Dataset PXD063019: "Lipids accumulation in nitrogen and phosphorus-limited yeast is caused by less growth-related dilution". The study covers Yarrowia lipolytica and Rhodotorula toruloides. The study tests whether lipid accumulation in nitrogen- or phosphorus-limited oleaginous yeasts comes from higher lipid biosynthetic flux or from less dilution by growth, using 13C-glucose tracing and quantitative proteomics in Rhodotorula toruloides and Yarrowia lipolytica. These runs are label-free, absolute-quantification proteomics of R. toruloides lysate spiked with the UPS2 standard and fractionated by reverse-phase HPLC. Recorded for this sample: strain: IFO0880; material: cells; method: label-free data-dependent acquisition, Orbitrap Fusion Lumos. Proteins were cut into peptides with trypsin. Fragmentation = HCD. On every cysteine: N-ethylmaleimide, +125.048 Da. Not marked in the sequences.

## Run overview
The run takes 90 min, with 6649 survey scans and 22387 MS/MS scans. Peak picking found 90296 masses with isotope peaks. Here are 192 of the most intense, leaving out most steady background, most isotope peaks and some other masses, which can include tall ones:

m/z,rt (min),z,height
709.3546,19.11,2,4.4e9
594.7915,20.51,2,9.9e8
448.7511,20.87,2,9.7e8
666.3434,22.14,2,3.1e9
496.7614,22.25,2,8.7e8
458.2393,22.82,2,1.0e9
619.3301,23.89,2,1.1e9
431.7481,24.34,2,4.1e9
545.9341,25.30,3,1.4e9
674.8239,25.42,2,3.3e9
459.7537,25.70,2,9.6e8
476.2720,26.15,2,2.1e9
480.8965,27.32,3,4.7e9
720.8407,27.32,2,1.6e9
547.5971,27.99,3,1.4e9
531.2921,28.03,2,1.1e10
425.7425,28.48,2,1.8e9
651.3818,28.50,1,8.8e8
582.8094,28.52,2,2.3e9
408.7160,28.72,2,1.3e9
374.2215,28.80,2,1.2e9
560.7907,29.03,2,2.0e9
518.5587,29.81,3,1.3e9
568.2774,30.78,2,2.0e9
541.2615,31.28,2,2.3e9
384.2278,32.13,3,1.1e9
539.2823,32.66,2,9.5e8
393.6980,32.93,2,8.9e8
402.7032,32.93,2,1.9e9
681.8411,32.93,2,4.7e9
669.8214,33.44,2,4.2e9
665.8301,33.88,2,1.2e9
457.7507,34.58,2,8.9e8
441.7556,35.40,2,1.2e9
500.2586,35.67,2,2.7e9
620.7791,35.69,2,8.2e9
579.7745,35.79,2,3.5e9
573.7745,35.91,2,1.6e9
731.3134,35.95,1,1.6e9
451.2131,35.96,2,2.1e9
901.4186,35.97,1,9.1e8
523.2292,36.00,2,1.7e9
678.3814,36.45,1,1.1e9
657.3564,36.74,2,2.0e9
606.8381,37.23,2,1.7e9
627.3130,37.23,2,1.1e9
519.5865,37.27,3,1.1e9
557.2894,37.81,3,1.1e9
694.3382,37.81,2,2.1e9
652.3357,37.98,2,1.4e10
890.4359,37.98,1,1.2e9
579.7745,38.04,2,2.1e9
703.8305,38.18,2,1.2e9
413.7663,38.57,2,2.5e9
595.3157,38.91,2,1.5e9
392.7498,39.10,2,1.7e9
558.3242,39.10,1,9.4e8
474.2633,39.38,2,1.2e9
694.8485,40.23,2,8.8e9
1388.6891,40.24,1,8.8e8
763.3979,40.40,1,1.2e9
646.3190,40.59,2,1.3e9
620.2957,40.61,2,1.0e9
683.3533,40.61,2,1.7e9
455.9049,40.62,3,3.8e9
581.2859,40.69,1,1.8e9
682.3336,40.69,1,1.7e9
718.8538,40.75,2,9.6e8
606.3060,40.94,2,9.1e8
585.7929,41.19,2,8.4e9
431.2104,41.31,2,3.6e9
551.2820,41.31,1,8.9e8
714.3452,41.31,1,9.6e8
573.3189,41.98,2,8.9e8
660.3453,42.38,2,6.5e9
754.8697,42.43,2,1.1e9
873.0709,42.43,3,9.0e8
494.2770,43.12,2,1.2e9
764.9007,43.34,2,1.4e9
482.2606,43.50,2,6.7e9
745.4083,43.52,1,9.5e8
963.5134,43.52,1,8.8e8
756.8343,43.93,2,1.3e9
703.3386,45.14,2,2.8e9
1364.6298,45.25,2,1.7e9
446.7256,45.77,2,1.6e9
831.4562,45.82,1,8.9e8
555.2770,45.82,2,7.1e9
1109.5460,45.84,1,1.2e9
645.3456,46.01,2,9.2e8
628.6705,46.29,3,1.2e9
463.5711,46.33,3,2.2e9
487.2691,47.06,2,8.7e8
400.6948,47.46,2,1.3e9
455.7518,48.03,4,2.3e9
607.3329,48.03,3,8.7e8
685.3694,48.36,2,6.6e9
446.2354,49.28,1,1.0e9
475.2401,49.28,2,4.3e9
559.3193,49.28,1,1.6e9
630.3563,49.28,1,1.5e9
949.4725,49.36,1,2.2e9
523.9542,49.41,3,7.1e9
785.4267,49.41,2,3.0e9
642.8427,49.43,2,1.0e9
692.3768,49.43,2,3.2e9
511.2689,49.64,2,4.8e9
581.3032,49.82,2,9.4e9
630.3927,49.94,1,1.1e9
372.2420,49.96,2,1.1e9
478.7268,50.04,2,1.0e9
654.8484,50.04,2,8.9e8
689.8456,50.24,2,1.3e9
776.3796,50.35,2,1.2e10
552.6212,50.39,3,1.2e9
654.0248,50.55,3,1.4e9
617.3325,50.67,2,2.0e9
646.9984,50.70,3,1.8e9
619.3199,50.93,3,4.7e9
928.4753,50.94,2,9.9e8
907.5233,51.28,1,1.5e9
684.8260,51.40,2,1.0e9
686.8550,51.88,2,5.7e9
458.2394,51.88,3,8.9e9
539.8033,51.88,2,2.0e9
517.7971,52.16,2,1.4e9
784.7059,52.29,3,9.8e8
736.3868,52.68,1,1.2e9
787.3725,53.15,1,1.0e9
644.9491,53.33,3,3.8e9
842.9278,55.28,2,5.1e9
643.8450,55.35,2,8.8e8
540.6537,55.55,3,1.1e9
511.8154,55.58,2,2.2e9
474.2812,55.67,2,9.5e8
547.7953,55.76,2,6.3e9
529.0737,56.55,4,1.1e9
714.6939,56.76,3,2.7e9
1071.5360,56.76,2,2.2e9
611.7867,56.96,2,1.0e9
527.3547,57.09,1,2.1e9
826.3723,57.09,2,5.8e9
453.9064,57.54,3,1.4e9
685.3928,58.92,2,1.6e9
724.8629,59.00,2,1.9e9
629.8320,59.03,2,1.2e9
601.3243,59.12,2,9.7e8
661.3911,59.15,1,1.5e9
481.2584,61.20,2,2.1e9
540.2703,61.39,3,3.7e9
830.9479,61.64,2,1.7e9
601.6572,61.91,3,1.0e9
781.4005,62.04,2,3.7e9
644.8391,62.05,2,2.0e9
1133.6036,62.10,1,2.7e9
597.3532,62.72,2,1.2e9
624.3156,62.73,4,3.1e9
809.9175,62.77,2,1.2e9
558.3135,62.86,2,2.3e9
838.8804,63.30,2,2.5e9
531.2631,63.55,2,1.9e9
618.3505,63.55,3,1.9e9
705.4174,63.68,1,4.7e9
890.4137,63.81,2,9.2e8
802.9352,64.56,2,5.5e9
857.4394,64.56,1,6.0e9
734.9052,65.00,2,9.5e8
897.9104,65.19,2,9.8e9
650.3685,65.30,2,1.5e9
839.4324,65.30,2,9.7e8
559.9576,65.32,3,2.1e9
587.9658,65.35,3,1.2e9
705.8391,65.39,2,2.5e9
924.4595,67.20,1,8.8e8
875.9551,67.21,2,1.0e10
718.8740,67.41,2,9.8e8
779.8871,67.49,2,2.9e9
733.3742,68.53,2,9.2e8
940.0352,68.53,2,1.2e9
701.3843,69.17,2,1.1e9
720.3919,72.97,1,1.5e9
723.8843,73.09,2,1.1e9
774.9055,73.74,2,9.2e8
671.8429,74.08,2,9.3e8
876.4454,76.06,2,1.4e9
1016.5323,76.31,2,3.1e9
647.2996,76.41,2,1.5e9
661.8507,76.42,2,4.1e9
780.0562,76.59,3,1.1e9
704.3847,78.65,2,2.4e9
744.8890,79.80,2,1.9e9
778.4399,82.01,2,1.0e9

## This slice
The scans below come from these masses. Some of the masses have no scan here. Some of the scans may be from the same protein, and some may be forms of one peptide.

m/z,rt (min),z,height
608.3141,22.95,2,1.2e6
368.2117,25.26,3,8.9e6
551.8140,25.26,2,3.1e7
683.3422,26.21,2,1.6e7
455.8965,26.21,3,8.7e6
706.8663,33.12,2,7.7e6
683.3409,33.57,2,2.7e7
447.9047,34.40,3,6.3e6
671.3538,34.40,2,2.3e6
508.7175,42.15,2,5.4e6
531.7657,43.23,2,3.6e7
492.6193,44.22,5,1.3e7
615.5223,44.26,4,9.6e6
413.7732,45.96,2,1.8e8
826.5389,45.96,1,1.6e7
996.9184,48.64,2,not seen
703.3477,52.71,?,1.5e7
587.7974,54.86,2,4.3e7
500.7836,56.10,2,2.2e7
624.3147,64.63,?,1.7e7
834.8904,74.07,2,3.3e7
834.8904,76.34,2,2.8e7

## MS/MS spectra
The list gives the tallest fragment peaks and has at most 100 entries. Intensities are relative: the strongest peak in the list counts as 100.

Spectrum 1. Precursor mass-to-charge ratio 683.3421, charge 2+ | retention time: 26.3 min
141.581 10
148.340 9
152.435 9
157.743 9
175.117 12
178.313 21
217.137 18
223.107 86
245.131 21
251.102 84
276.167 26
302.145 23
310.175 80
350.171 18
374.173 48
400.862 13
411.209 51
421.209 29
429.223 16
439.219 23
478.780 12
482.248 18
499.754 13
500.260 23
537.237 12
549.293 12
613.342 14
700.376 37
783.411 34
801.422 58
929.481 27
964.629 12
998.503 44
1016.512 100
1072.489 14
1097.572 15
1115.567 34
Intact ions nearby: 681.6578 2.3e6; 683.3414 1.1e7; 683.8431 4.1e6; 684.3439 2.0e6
Putative peptide: SYVSQTSIAH[Oxidation]TR (very likely)
Protein: D-fructose-6-phosphate amidotransferase (Rt10032_c03g1513, A0A511KC35)
What each peak is: 175.117: y1, 223.107: a2, 251.102: b2, 276.167: y2, 350.171: b3, 411.209: y3-18, 429.223: y3, 482.248: y4-18, 499.754: y9-18(2+), 500.260: y4, 549.293: y10-18(2+), 613.342: y5, 700.376: y6, 783.411: y7-18, 801.422: y7, 929.481: y8, 998.503: y9-18, 1016.512: y9, 1097.572: y10-18, 1115.567: y10

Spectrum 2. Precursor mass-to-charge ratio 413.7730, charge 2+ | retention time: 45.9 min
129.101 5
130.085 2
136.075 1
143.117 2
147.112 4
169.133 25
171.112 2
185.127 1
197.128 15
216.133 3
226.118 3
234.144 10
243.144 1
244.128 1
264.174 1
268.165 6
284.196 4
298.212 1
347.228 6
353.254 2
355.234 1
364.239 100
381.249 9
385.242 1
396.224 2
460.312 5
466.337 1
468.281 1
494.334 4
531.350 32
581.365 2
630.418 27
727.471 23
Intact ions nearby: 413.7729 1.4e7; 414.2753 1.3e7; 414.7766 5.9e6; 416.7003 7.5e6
Putative peptide: VPVALISK (near certain)
Protein: Elongation factor Ts, mitochondrial (FGENESH: predicted gene_17.84, A0A0K3CS77)
What each peak is: 129.101: y1-18, 130.085: y1-17, 143.117: VA-28 internal, 147.112: y1, 169.133: a2, 171.112: VA internal, 185.127: AL internal, 197.128: b2, 216.133: y2-18, 234.144: y2, 268.165: PVA internal, 284.196: VAL internal, 298.212: ALI internal, 347.228: y3, 355.234: y7-18(2+), 364.239: y7(2+), 381.249: PVAL internal, 385.242: ALIS internal, 460.312: y4, 494.334: PVALI internal, 531.350: y5, 581.365: PVALIS internal, 630.418: y6, 727.471: y7

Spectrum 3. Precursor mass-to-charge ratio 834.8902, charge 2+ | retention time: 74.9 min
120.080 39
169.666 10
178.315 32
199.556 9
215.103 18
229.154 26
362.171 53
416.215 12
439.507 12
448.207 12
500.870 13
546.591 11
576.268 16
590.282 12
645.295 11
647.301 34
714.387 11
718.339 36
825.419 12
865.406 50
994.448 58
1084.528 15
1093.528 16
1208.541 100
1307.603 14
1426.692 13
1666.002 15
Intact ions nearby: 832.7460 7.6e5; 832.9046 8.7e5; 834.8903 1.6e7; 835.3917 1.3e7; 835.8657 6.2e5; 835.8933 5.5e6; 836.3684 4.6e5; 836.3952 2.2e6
Putative peptide: VDFVDVEFAGAADADK (near certain)
Protein: D-fructose-6-phosphate amidotransferase (Rt10032_c03g1513, A0A511KC35)
What each peak is: 120.080: immonium F, 215.103: b2, 362.171: b3, 448.207: y4, 576.268: b5, 590.282: y6, 645.295: y13-18(2+), 647.301: y7, 718.339: y8, 865.406: y9, 994.448: y10, 1093.528: y11, 1208.541: y12, 1307.603: y13

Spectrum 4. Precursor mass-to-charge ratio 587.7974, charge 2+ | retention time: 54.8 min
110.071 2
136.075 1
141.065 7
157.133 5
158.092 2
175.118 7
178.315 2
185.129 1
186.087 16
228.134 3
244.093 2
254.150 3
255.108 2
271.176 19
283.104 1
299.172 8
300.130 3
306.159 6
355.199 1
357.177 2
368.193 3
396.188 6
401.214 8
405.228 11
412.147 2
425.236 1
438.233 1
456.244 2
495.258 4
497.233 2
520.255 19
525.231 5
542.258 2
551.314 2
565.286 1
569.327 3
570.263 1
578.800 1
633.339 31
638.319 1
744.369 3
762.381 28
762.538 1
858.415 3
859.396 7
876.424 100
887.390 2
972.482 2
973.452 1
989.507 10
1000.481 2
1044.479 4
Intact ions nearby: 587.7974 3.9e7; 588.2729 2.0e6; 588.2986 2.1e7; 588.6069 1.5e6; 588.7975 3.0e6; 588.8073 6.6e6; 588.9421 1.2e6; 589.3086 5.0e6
Putative peptide: GGAINELDVMR (near certain)
Protein: Cytoplasm protein (Rt10032_c15g5565, A0A511KMF0)
What each peak is: 157.133: AI-28 internal, 158.092: a3, 175.118: y1, 185.129: AI internal, 186.087: b3, 228.134: IN internal, 244.093: NE internal, 271.176: a4, 299.172: b4, 306.159: y2, 357.177: INE internal, 396.188: b5-17, 405.228: y3, 495.258: y8(2+), 520.255: y4, 525.231: b6-17, 542.258: b6, 633.339: y5, 638.319: b7-17, 744.369: y6-18, 762.381: y6, 858.415: y7-18, 859.396: y7-17, 876.424: y7, 972.482: y8-17, 989.507: y8, 1000.481: b10

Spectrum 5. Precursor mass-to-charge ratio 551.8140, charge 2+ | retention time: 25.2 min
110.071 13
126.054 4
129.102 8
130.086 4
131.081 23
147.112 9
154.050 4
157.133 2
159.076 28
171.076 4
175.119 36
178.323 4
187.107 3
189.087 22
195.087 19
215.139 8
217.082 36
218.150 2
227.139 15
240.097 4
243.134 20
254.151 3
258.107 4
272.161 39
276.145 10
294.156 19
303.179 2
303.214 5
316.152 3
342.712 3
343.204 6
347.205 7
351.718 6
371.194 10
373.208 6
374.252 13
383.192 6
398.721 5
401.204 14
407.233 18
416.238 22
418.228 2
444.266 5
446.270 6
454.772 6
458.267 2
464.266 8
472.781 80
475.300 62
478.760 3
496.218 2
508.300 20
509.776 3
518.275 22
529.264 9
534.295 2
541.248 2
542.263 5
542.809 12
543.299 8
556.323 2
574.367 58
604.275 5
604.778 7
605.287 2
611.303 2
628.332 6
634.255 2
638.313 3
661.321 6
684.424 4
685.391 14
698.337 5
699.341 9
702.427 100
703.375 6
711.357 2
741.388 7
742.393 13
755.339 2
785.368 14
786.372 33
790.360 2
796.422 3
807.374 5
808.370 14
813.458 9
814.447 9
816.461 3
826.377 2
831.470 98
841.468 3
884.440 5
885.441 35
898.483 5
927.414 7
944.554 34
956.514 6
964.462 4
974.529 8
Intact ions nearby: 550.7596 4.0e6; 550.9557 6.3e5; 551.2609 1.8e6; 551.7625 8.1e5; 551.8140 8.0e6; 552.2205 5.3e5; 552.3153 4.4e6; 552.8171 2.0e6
Putative peptide: SALEQVTARK (near certain)
Protein: D-fructose-6-phosphate amidotransferase (Rt10032_c03g1513, A0A511KC35)
What each peak is: 129.102: y1-18, 130.086: y1-17, 131.081: a2, 147.112: y1, 159.076: b2, 215.139: LE-28 internal, 240.097: EQ-18 internal, 243.134: LE internal, 254.151: b3-18, 258.107: EQ internal, 272.161: b3, 303.214: y2, 342.712: y6-18(2+), 343.204: y6-17(2+), 351.718: y6(2+), 371.194: LEQ internal, 373.208: a4, 374.252: y3, 383.192: b4-18, 401.204: b4, 407.233: y7-18(2+), 416.238: y7(2+), 464.266: y8-17(2+), 472.781: y8(2+), 475.300: y4, 478.760: b9(2+), 508.300: y9(2+), 529.264: b5, 542.809: prec-18(2+), 543.299: prec-17(2+), 574.367: y5, 611.303: b6-17, 628.332: b6, 702.427: y6, 813.458: y7-18, 814.447: y7-17, 831.470: y7, 944.554: y8, 956.514: b9

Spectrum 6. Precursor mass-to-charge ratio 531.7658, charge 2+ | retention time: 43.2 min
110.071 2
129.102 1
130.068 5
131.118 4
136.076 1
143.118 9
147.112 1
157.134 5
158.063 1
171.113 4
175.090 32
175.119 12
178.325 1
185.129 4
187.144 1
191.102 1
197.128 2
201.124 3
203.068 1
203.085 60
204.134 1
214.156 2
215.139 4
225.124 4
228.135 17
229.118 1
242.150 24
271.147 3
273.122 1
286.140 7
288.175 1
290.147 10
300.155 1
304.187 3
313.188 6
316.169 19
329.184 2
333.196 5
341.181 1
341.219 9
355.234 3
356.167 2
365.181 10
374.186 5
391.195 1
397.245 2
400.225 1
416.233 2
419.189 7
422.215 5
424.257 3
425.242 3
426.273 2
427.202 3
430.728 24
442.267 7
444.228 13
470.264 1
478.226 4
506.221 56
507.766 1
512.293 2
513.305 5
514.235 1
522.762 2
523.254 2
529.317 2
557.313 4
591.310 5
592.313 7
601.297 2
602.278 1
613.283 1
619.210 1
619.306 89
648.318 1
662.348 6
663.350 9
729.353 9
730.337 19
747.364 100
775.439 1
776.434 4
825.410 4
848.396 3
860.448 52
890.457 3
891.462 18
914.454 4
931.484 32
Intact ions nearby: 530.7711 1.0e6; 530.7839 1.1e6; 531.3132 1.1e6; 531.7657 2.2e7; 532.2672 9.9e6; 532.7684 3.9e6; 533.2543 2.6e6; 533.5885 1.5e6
Putative peptide: MAIQLSEDR (near certain)
Protein: D-fructose-6-phosphate amidotransferase (Rt10032_c03g1513, A0A511KC35)
What each peak is: 157.134: AI-28 internal, 175.090: a2, 175.119: y1, 185.129: AI internal, 201.124: LS internal, 203.085: b2, 214.156: IQ-28 internal, 242.150: IQ internal, 273.122: y2-17, 288.175: a3, 290.147: y2, 313.188: AIQ internal, 316.169: b3, 329.184: QLS internal, 355.234: IQL internal, 365.181: y6-18(2+), 374.186: y6(2+), 416.233: a4, 419.189: y3, 422.215: y7-17(2+), 426.273: AIQL internal, 427.202: b4-17, 430.728: y7(2+), 442.267: IQLS internal, 444.228: b4, 506.221: y4, 522.762: prec-18(2+), 523.254: prec-17(2+), 529.317: a5, 557.313: b5, 601.297: y5-18, 602.278: y5-17, 619.306: y5, 729.353: y6-18, 730.337: y6-17, 747.364: y6, 860.448: y7, 914.454: y8-17, 931.484: y8

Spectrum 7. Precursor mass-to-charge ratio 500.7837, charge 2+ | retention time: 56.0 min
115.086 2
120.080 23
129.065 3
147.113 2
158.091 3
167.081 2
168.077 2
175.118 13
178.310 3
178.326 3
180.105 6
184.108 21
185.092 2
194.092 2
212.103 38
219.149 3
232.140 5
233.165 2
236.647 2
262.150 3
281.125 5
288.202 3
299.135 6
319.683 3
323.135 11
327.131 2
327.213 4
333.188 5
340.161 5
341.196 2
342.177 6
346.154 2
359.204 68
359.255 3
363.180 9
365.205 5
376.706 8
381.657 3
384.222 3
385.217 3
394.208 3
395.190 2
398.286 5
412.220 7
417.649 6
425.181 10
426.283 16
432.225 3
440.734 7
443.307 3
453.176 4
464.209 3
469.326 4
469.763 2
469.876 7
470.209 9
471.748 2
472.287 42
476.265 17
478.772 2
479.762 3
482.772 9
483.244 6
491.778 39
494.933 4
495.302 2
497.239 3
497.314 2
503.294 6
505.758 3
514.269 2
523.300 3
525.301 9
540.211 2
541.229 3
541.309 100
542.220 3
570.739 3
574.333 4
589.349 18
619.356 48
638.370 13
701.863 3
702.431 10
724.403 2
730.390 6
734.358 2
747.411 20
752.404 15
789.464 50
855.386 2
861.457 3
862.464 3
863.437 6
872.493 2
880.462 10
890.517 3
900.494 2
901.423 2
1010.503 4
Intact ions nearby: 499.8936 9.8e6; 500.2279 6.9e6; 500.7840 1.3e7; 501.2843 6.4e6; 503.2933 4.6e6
Putative peptide: QT[Dehydrated]SLLIMGR (very likely)
Protein: D-fructose-6-phosphate amidotransferase (Rt10032_c03g1513, A0A511KC35)
What each peak is: 158.091: y1-17, 175.118: y1, 184.108: a2, 194.092: b2-18, 212.103: b2, 232.140: y2, 281.125: b3-18, 299.135: b3, 346.154: y3-17, 363.180: y3, 384.222: a4, 394.208: b4-18, 395.190: b4-17, 412.220: b4, 476.265: y4, 491.778: prec-18(2+), 525.301: b5, 589.349: y5, 702.431: y6, 752.404: b7-17, 789.464: y7, 872.493: y8

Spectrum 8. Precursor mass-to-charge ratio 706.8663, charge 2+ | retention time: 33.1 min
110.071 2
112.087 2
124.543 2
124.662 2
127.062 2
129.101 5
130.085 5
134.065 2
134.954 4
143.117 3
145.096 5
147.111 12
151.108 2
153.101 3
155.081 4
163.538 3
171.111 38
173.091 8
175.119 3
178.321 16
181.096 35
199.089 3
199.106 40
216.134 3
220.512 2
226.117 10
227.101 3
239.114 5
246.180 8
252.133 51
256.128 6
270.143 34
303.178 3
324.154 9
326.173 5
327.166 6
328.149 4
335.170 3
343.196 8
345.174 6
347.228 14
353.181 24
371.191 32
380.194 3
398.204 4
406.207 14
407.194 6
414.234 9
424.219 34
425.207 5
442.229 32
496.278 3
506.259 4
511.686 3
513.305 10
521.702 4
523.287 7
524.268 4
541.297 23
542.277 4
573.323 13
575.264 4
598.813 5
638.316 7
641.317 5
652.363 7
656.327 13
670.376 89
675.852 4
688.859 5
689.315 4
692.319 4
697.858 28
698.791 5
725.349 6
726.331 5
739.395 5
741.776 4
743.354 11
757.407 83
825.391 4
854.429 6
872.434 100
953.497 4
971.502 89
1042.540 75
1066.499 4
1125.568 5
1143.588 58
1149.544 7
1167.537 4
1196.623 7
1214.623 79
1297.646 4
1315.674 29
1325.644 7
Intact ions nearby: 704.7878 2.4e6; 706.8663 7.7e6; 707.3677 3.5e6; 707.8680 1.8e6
Putative peptide: PTATAVDSPPETVK (near certain)
Protein: Elongation factor Ts, mitochondrial (FGENESH: predicted gene_17.84, A0A0K3CS77)
What each peak is: 129.101: y1-18, 130.085: y1-17, 145.096: TA-28 internal, 147.111: y1, 155.081: TA-18 internal, 171.111: a2, 173.091: TA internal, 181.096: b2-18, 199.106: b2, 227.101: PE internal, 246.180: y2, 252.133: b3-18, 270.143: b3, 324.154: PPE internal, 328.149: PET internal, 343.196: a4, 345.174: TATA internal, 347.228: y3, 353.181: b4-18, 371.191: b4, 414.234: a5, 424.219: b5-18, 442.229: b5, 513.305: a6, 523.287: b6-18, 524.268: PPETV internal, 541.297: b6, 573.323: y5, 598.813: y12-18(2+), 638.316: b7-18, 652.363: y6-18, 656.327: b7, 670.376: y6, 697.858: prec-18(2+), 725.349: b8-18, 739.395: y7-18, 743.354: b8, 757.407: y7, 854.429: y8-18, 872.434: y8, 953.497: y9-18, 971.502: y9, 1042.540: y10, 1066.499: b11, 1125.568: y11-18, 1143.588: y11, 1149.544: b12-18, 1196.623: y12-18, 1214.623: y12, 1315.674: y13

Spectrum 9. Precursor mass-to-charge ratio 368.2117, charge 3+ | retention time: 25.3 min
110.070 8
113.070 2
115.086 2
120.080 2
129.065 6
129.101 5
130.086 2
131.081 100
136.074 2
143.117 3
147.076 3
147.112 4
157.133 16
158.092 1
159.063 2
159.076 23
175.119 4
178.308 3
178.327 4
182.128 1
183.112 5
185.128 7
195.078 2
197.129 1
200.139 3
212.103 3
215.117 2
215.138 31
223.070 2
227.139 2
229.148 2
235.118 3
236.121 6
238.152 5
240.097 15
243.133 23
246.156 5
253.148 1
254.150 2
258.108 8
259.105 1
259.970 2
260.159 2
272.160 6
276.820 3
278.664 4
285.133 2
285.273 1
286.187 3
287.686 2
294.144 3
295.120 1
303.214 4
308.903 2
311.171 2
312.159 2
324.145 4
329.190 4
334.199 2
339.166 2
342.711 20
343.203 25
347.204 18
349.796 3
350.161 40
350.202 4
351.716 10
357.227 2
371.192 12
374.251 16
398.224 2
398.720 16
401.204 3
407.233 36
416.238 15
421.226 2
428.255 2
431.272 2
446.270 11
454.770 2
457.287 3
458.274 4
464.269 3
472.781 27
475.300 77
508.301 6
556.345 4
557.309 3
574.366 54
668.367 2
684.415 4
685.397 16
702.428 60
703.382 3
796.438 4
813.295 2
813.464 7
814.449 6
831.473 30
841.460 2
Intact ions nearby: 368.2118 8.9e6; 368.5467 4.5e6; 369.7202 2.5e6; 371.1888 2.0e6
The same neutral mass as scan 5, in a different charge state and at about the same time. Shared peaks include that scan's y4, y5, y6, y6(2+), y7, y7(2+), y8(2+) and y9(2+).
Putative peptide: SALEQVTARK (near certain)
Protein: D-fructose-6-phosphate amidotransferase (Rt10032_c03g1513, A0A511KC35)
What each peak is: 129.101: y1-18, 130.086: y1-17, 131.081: a2, 147.112: y1, 157.133: AL-28 internal, 159.076: b2, 185.128: AL internal, 215.138: LE-28 internal, 229.148: y4-18(2+), 238.152: y4(2+), 240.097: EQ-18 internal, 243.133: LE internal, 254.150: b3-18, 258.108: EQ internal, 272.160: b3, 286.187: y2-17, 287.686: y5(2+), 303.214: y2, 342.711: y6-18(2+), 343.203: y6-17(2+), 351.716: y6(2+), 357.227: y3-17, 371.192: LEQ internal, 374.251: y3, 401.204: b4, 407.233: y7-18(2+), 416.238: y7(2+), 457.287: y4-18, 458.274: y4-17, 464.269: y8-17(2+), 472.781: y8(2+), 475.300: y4, 508.301: y9(2+), 574.366: y5, 684.415: y6-18, 685.397: y6-17, 702.428: y6, 813.464: y7-18, 814.449: y7-17, 831.473: y7

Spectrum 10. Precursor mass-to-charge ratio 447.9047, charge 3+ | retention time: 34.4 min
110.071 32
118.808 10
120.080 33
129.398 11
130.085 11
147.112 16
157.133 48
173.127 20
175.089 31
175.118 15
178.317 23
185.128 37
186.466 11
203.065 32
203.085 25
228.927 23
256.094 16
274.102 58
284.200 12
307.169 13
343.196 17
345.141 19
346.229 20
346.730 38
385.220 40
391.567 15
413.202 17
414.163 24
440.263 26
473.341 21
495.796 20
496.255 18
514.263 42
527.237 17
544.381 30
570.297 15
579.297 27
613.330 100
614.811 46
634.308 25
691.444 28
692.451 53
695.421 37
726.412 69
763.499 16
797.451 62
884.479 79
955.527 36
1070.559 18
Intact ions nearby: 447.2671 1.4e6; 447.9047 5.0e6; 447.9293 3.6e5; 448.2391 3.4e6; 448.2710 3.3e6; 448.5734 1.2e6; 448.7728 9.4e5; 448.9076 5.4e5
Putative peptide: IASDASAIVEHTK (near certain)
Protein: D-fructose-6-phosphate amidotransferase (Rt10032_c03g1513, A0A511KC35)
What each peak is: 110.071: immonium H, 130.085: y1-17, 147.112: y1, 157.133: a2, 185.128: b2, 203.065: SD internal, 256.094: ASD-18 internal, 274.102: ASD internal, 307.169: y5(2+), 343.196: ASAI internal, 345.141: ASDA internal, 385.220: y3, 496.255: y4-18, 514.263: y4, 527.237: b6-18, 570.297: y11-18(2+), 579.297: y11(2+), 613.330: y5, 614.811: y12(2+), 726.412: y6, 797.451: y7, 884.479: y8, 955.527: y9, 1070.559: y10

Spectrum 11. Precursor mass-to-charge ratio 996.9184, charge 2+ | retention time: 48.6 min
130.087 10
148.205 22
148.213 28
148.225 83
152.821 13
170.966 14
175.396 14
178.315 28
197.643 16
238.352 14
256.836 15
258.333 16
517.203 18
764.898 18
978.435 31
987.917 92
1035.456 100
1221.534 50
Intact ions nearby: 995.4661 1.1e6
Putative peptide: QAEAGEDAWGSSQGWEER (toss-up)
Protein: Proteophosphoglycan ppg4 (FGENESH: predicted gene_9.214, A0A0K3CK07), if the peptide is right
What each peak is: 978.435: y8, 987.917: prec-18(2+), 1035.456: y9, 1221.534: y10

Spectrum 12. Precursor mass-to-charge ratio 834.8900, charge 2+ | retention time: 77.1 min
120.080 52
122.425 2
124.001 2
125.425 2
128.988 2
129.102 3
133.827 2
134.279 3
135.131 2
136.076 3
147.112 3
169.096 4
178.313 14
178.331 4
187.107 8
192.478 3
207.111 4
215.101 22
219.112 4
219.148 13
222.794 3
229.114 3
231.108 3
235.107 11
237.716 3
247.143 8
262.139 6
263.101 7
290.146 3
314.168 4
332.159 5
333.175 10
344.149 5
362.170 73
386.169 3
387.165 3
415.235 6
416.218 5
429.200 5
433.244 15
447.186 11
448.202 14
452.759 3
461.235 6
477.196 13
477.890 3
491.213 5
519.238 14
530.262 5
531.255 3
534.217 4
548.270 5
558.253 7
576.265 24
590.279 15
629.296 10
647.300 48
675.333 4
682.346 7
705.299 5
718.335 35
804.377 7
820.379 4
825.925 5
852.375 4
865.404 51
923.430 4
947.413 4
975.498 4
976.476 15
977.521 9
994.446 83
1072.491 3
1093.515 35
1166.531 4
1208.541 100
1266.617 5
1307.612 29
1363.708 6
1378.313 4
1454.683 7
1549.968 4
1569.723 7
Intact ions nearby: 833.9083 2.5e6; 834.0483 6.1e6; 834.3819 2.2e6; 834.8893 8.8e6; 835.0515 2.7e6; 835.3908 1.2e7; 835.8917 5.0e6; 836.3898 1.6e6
The same precursor as scan 3, but 2 min later. The peaks in common include that scan's y6, y7, y8, y9, y10, y11, y12 and y13.
Putative peptide: VDFVDVEFAGAADADK (near certain)
Protein: D-fructose-6-phosphate amidotransferase (Rt10032_c03g1513, A0A511KC35)
What each peak is: 120.080: immonium F, 129.102: y1-18, 147.112: y1, 187.107: a2, 215.101: b2, 219.112: FA internal, 219.148: FV-28 internal, 235.107: DF-28 internal, 247.143: FV internal, 262.139: y2, 263.101: DF internal, 314.168: VDV internal, 333.175: y3, 362.170: b3, 433.244: a4, 448.202: y4, 461.235: b4, 477.196: DFVD internal, 491.213: DVEF internal, 519.238: y5, 548.270: a5, 558.253: b5-18, 576.265: b5, 590.279: y6, 647.300: y7, 675.333: b6, 718.335: y8, 804.377: b7, 865.404: y9, 994.446: y10, 1093.515: y11, 1208.541: y12, 1307.612: y13, 1454.683: y14

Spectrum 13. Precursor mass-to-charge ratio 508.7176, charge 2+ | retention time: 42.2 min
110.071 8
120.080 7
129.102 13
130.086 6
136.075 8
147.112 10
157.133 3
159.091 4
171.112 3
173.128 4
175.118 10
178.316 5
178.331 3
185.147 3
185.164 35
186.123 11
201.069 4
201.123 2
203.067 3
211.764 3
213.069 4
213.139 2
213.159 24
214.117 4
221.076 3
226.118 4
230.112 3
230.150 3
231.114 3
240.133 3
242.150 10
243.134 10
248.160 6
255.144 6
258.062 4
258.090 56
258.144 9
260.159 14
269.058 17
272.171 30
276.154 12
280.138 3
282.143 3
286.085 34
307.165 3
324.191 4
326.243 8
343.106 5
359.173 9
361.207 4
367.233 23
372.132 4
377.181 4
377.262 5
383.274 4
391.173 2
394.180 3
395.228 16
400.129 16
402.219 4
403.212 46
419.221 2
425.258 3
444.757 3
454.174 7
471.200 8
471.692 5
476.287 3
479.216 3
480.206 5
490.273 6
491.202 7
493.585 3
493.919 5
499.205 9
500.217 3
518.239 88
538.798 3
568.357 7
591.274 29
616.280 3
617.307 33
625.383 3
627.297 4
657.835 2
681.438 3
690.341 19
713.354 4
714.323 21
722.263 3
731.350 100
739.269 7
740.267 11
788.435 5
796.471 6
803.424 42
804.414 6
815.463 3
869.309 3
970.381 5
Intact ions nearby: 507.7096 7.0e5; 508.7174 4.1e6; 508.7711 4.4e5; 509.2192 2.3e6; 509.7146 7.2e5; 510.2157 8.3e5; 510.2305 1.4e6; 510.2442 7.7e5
Putative peptide: GCNVDMPR (near certain)
Protein: D-fructose-6-phosphate amidotransferase (Rt10032_c03g1513, A0A511KC35)
What each peak is: 175.118: y1, 186.123: NV-28 internal, 214.117: NV internal, 255.144: y2-17, 258.090: a2, 272.171: y2, 286.085: b2, 343.106: CN internal, 372.132: a3, 400.129: b3, 403.212: y3, 471.200: y7-18(2+), 471.692: y7-17(2+), 480.206: y7(2+), 518.239: y4, 617.307: y5, 714.323: y6-17, 731.350: y6

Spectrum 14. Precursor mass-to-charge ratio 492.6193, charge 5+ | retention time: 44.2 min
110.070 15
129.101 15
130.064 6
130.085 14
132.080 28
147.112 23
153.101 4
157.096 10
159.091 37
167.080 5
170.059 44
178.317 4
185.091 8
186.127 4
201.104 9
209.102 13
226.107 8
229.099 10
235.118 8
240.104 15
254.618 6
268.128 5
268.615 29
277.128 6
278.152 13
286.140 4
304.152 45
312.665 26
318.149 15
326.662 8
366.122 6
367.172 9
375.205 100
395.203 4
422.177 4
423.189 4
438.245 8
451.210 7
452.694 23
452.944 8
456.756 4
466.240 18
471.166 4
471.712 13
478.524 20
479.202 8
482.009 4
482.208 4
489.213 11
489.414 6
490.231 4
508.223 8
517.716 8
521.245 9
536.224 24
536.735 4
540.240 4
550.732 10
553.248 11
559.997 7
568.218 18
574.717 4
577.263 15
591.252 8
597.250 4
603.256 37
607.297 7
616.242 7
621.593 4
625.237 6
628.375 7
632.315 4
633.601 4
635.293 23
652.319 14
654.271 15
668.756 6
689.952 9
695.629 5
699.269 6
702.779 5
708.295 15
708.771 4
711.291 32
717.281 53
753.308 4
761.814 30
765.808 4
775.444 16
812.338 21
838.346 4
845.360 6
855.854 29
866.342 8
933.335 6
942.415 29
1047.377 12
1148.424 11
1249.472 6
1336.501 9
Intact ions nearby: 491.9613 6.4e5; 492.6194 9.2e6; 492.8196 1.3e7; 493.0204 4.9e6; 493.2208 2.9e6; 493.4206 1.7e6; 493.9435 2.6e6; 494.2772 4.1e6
Putative peptide: WATHGVPSTTNCHPHMSDPMK (near certain)
Protein: D-fructose-6-phosphate amidotransferase (Rt10032_c03g1513, A0A511KC35)
What each peak is: 110.070: immonium H, 129.101: y1-18, 130.085: y1-17, 147.112: y1, 157.096: GV internal, 159.091: immonium W, 167.080: PS-18 internal, 185.091: PS internal, 201.104: PM-28 internal, 229.099: PM internal, 235.118: HP internal, 268.128: b5-18(2+), 277.128: b5(2+), 278.152: y2, 286.140: PST internal, 326.662: b6(2+), 366.122: CH internal, 367.172: ATHG internal, 375.205: y3, 395.203: THGV internal, 423.189: y7(2+), 471.166: HMSD internal, 471.712: y8(2+), 489.213: prec-17(5+), 489.414: prec-17(5+)+i, 490.231: y4, 540.240: y9(2+), 553.248: b5, 568.218: PHMSD internal, 577.263: y5, 603.256: y15(3+), 652.319: b6, 654.271: y10(2+), 695.629: b18(3+), 702.779: y11-17(2+), 711.291: y11(2+), 753.308: y12-17(2+), 761.814: y12(2+), 812.338: y13(2+), 845.360: y7, 855.854: y14(2+), 942.415: y8

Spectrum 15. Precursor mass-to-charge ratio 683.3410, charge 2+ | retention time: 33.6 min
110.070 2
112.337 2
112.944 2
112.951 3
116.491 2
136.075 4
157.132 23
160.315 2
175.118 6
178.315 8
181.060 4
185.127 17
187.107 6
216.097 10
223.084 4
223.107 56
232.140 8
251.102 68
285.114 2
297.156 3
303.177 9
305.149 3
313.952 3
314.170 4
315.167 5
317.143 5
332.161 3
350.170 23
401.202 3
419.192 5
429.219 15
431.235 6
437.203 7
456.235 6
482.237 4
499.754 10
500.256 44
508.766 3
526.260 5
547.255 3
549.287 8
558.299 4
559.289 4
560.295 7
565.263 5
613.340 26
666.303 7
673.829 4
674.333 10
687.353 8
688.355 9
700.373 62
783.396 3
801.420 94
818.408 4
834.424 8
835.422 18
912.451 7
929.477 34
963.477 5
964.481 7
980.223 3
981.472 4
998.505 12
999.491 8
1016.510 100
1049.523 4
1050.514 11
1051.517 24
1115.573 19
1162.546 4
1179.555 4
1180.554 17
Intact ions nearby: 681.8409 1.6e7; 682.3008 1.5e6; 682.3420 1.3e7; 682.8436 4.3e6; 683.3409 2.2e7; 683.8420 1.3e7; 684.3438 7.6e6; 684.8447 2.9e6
The same precursor as scan 1, but 7 min later. Recurring here: that scan's y3, y4, y5, y6, y7, y8, y9 and y10.
Putative peptide: SYVSQTSIAH[Oxidation]TR (likely)
Protein: D-fructose-6-phosphate amidotransferase (Rt10032_c03g1513, A0A511KC35), if the peptide is right
What each peak is: 110.070: immonium H, 136.075: immonium Y, 157.132: IA-28 internal, 175.118: y1, 185.127: IA internal, 187.107: VS internal, 216.097: SQ internal, 223.107: a2, 251.102: b2, 297.156: VSQ-18 internal, 315.167: VSQ internal, 317.143: SQT internal, 332.161: b3-18, 350.170: b3, 419.192: b4-18, 429.219: y3, 437.203: b4, 456.235: y8-18(2+), 499.754: y9-18(2+), 500.256: y4, 508.766: y9(2+), 547.255: b5-18, 549.287: y10-18(2+), 558.299: y10(2+), 565.263: b5, 613.340: y5, 666.303: b6, 674.333: prec-18(2+), 700.373: y6, 801.420: y7, 912.451: y8-17, 929.477: y8, 998.505: y9-18, 999.491: y9-17, 1016.510: y9, 1115.573: y10

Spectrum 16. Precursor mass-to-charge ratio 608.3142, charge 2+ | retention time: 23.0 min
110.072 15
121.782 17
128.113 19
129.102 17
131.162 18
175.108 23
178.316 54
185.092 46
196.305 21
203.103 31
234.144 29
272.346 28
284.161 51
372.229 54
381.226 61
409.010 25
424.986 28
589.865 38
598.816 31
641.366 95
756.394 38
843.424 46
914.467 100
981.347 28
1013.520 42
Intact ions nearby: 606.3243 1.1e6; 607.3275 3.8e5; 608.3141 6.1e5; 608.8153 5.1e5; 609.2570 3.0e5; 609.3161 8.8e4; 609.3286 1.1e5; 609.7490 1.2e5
Putative peptide: TTVASDPTAPAGK (near certain)
Protein: RHTO0S02e04610g1_1 (RHTO0S_02e04610g, A0A061AGC0)
What each peak is: 129.102: y1-18, 175.108: a2, 185.092: b2-18, 203.103: b2, 284.161: b3-18, 372.229: y4, 641.366: y7, 756.394: y8, 843.424: y9, 914.467: y10, 1013.520: y11

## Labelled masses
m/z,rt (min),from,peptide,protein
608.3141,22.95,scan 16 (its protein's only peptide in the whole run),TTVASDPTAPAGK,RHTO0S02e04610g1_1 (A0A061AGC0) (rests on one peptide)
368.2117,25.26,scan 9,SALEQVTARK,D-fructose-6-phosphate amidotransferase (A0A511KC35)
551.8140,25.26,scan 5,SALEQVTARK,D-fructose-6-phosphate amidotransferase (A0A511KC35)
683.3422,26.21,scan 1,SYVSQTSIAH[Oxidation]TR,D-fructose-6-phosphate amidotransferase (A0A511KC35)
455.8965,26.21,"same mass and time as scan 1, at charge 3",SYVSQTSIAH[Oxidation]TR,D-fructose-6-phosphate amidotransferase (A0A511KC35)
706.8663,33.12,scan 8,PTATAVDSPPETVK,"Elongation factor Ts, mitochondrial (A0A0K3CS77)"
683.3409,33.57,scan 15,SYVSQTSIAH[Oxidation]TR (uncertain),"D-fructose-6-phosphate amidotransferase (A0A511KC35), if the peptide is right"
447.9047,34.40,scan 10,IASDASAIVEHTK,D-fructose-6-phosphate amidotransferase (A0A511KC35)
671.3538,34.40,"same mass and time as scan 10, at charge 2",IASDASAIVEHTK,D-fructose-6-phosphate amidotransferase (A0A511KC35)
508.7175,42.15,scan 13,GCNVDMPR,D-fructose-6-phosphate amidotransferase (A0A511KC35)
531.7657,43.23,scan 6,MAIQLSEDR,D-fructose-6-phosphate amidotransferase (A0A511KC35)
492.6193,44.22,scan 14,WATHGVPSTTNCHPHMSDPMK,D-fructose-6-phosphate amidotransferase (A0A511KC35)
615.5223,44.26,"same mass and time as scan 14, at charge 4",WATHGVPSTTNCHPHMSDPMK,D-fructose-6-phosphate amidotransferase (A0A511KC35)
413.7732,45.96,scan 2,VPVALISK,"Elongation factor Ts, mitochondrial (A0A0K3CS77)"
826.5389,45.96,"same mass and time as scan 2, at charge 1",VPVALISK,"Elongation factor Ts, mitochondrial (A0A0K3CS77)"
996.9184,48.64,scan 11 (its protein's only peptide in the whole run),QAEAGEDAWGSSQGWEER (uncertain),"Proteophosphoglycan ppg4 (A0A0K3CK07), if the peptide is right (rests on one peptide)"
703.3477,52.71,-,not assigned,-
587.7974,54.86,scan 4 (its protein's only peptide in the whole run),GGAINELDVMR,Cytoplasm protein (A0A511KMF0) (rests on one peptide)
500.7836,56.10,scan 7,QT[Dehydrated]SLLIMGR,D-fructose-6-phosphate amidotransferase (A0A511KC35)
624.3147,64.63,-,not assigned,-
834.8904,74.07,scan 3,VDFVDVEFAGAADADK,D-fructose-6-phosphate amidotransferase (A0A511KC35)
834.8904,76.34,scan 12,VDFVDVEFAGAADADK,D-fructose-6-phosphate amidotransferase (A0A511KC35)

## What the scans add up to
- Scans 1, 3, 5, 6, 7, 9, 10, 12, 13 and 14: 8 peptides of D-fructose-6-phosphate amidotransferase (Rt10032_c03g1513, A0A511KC35). These scans cover residues 1026-1058, 1161-1176, 1226-1238, 1456-1464, 1505-1513, 1572-1581 and 1633-1640 of its 1649 residues. Scan 15 may belong here too.
- Scans 2 and 8: 2 peptides of Elongation factor Ts, mitochondrial (FGENESH: predicted gene_17.84, A0A0K3CS77). These scans cover residues 43-50 and 187-200 of its 645 residues.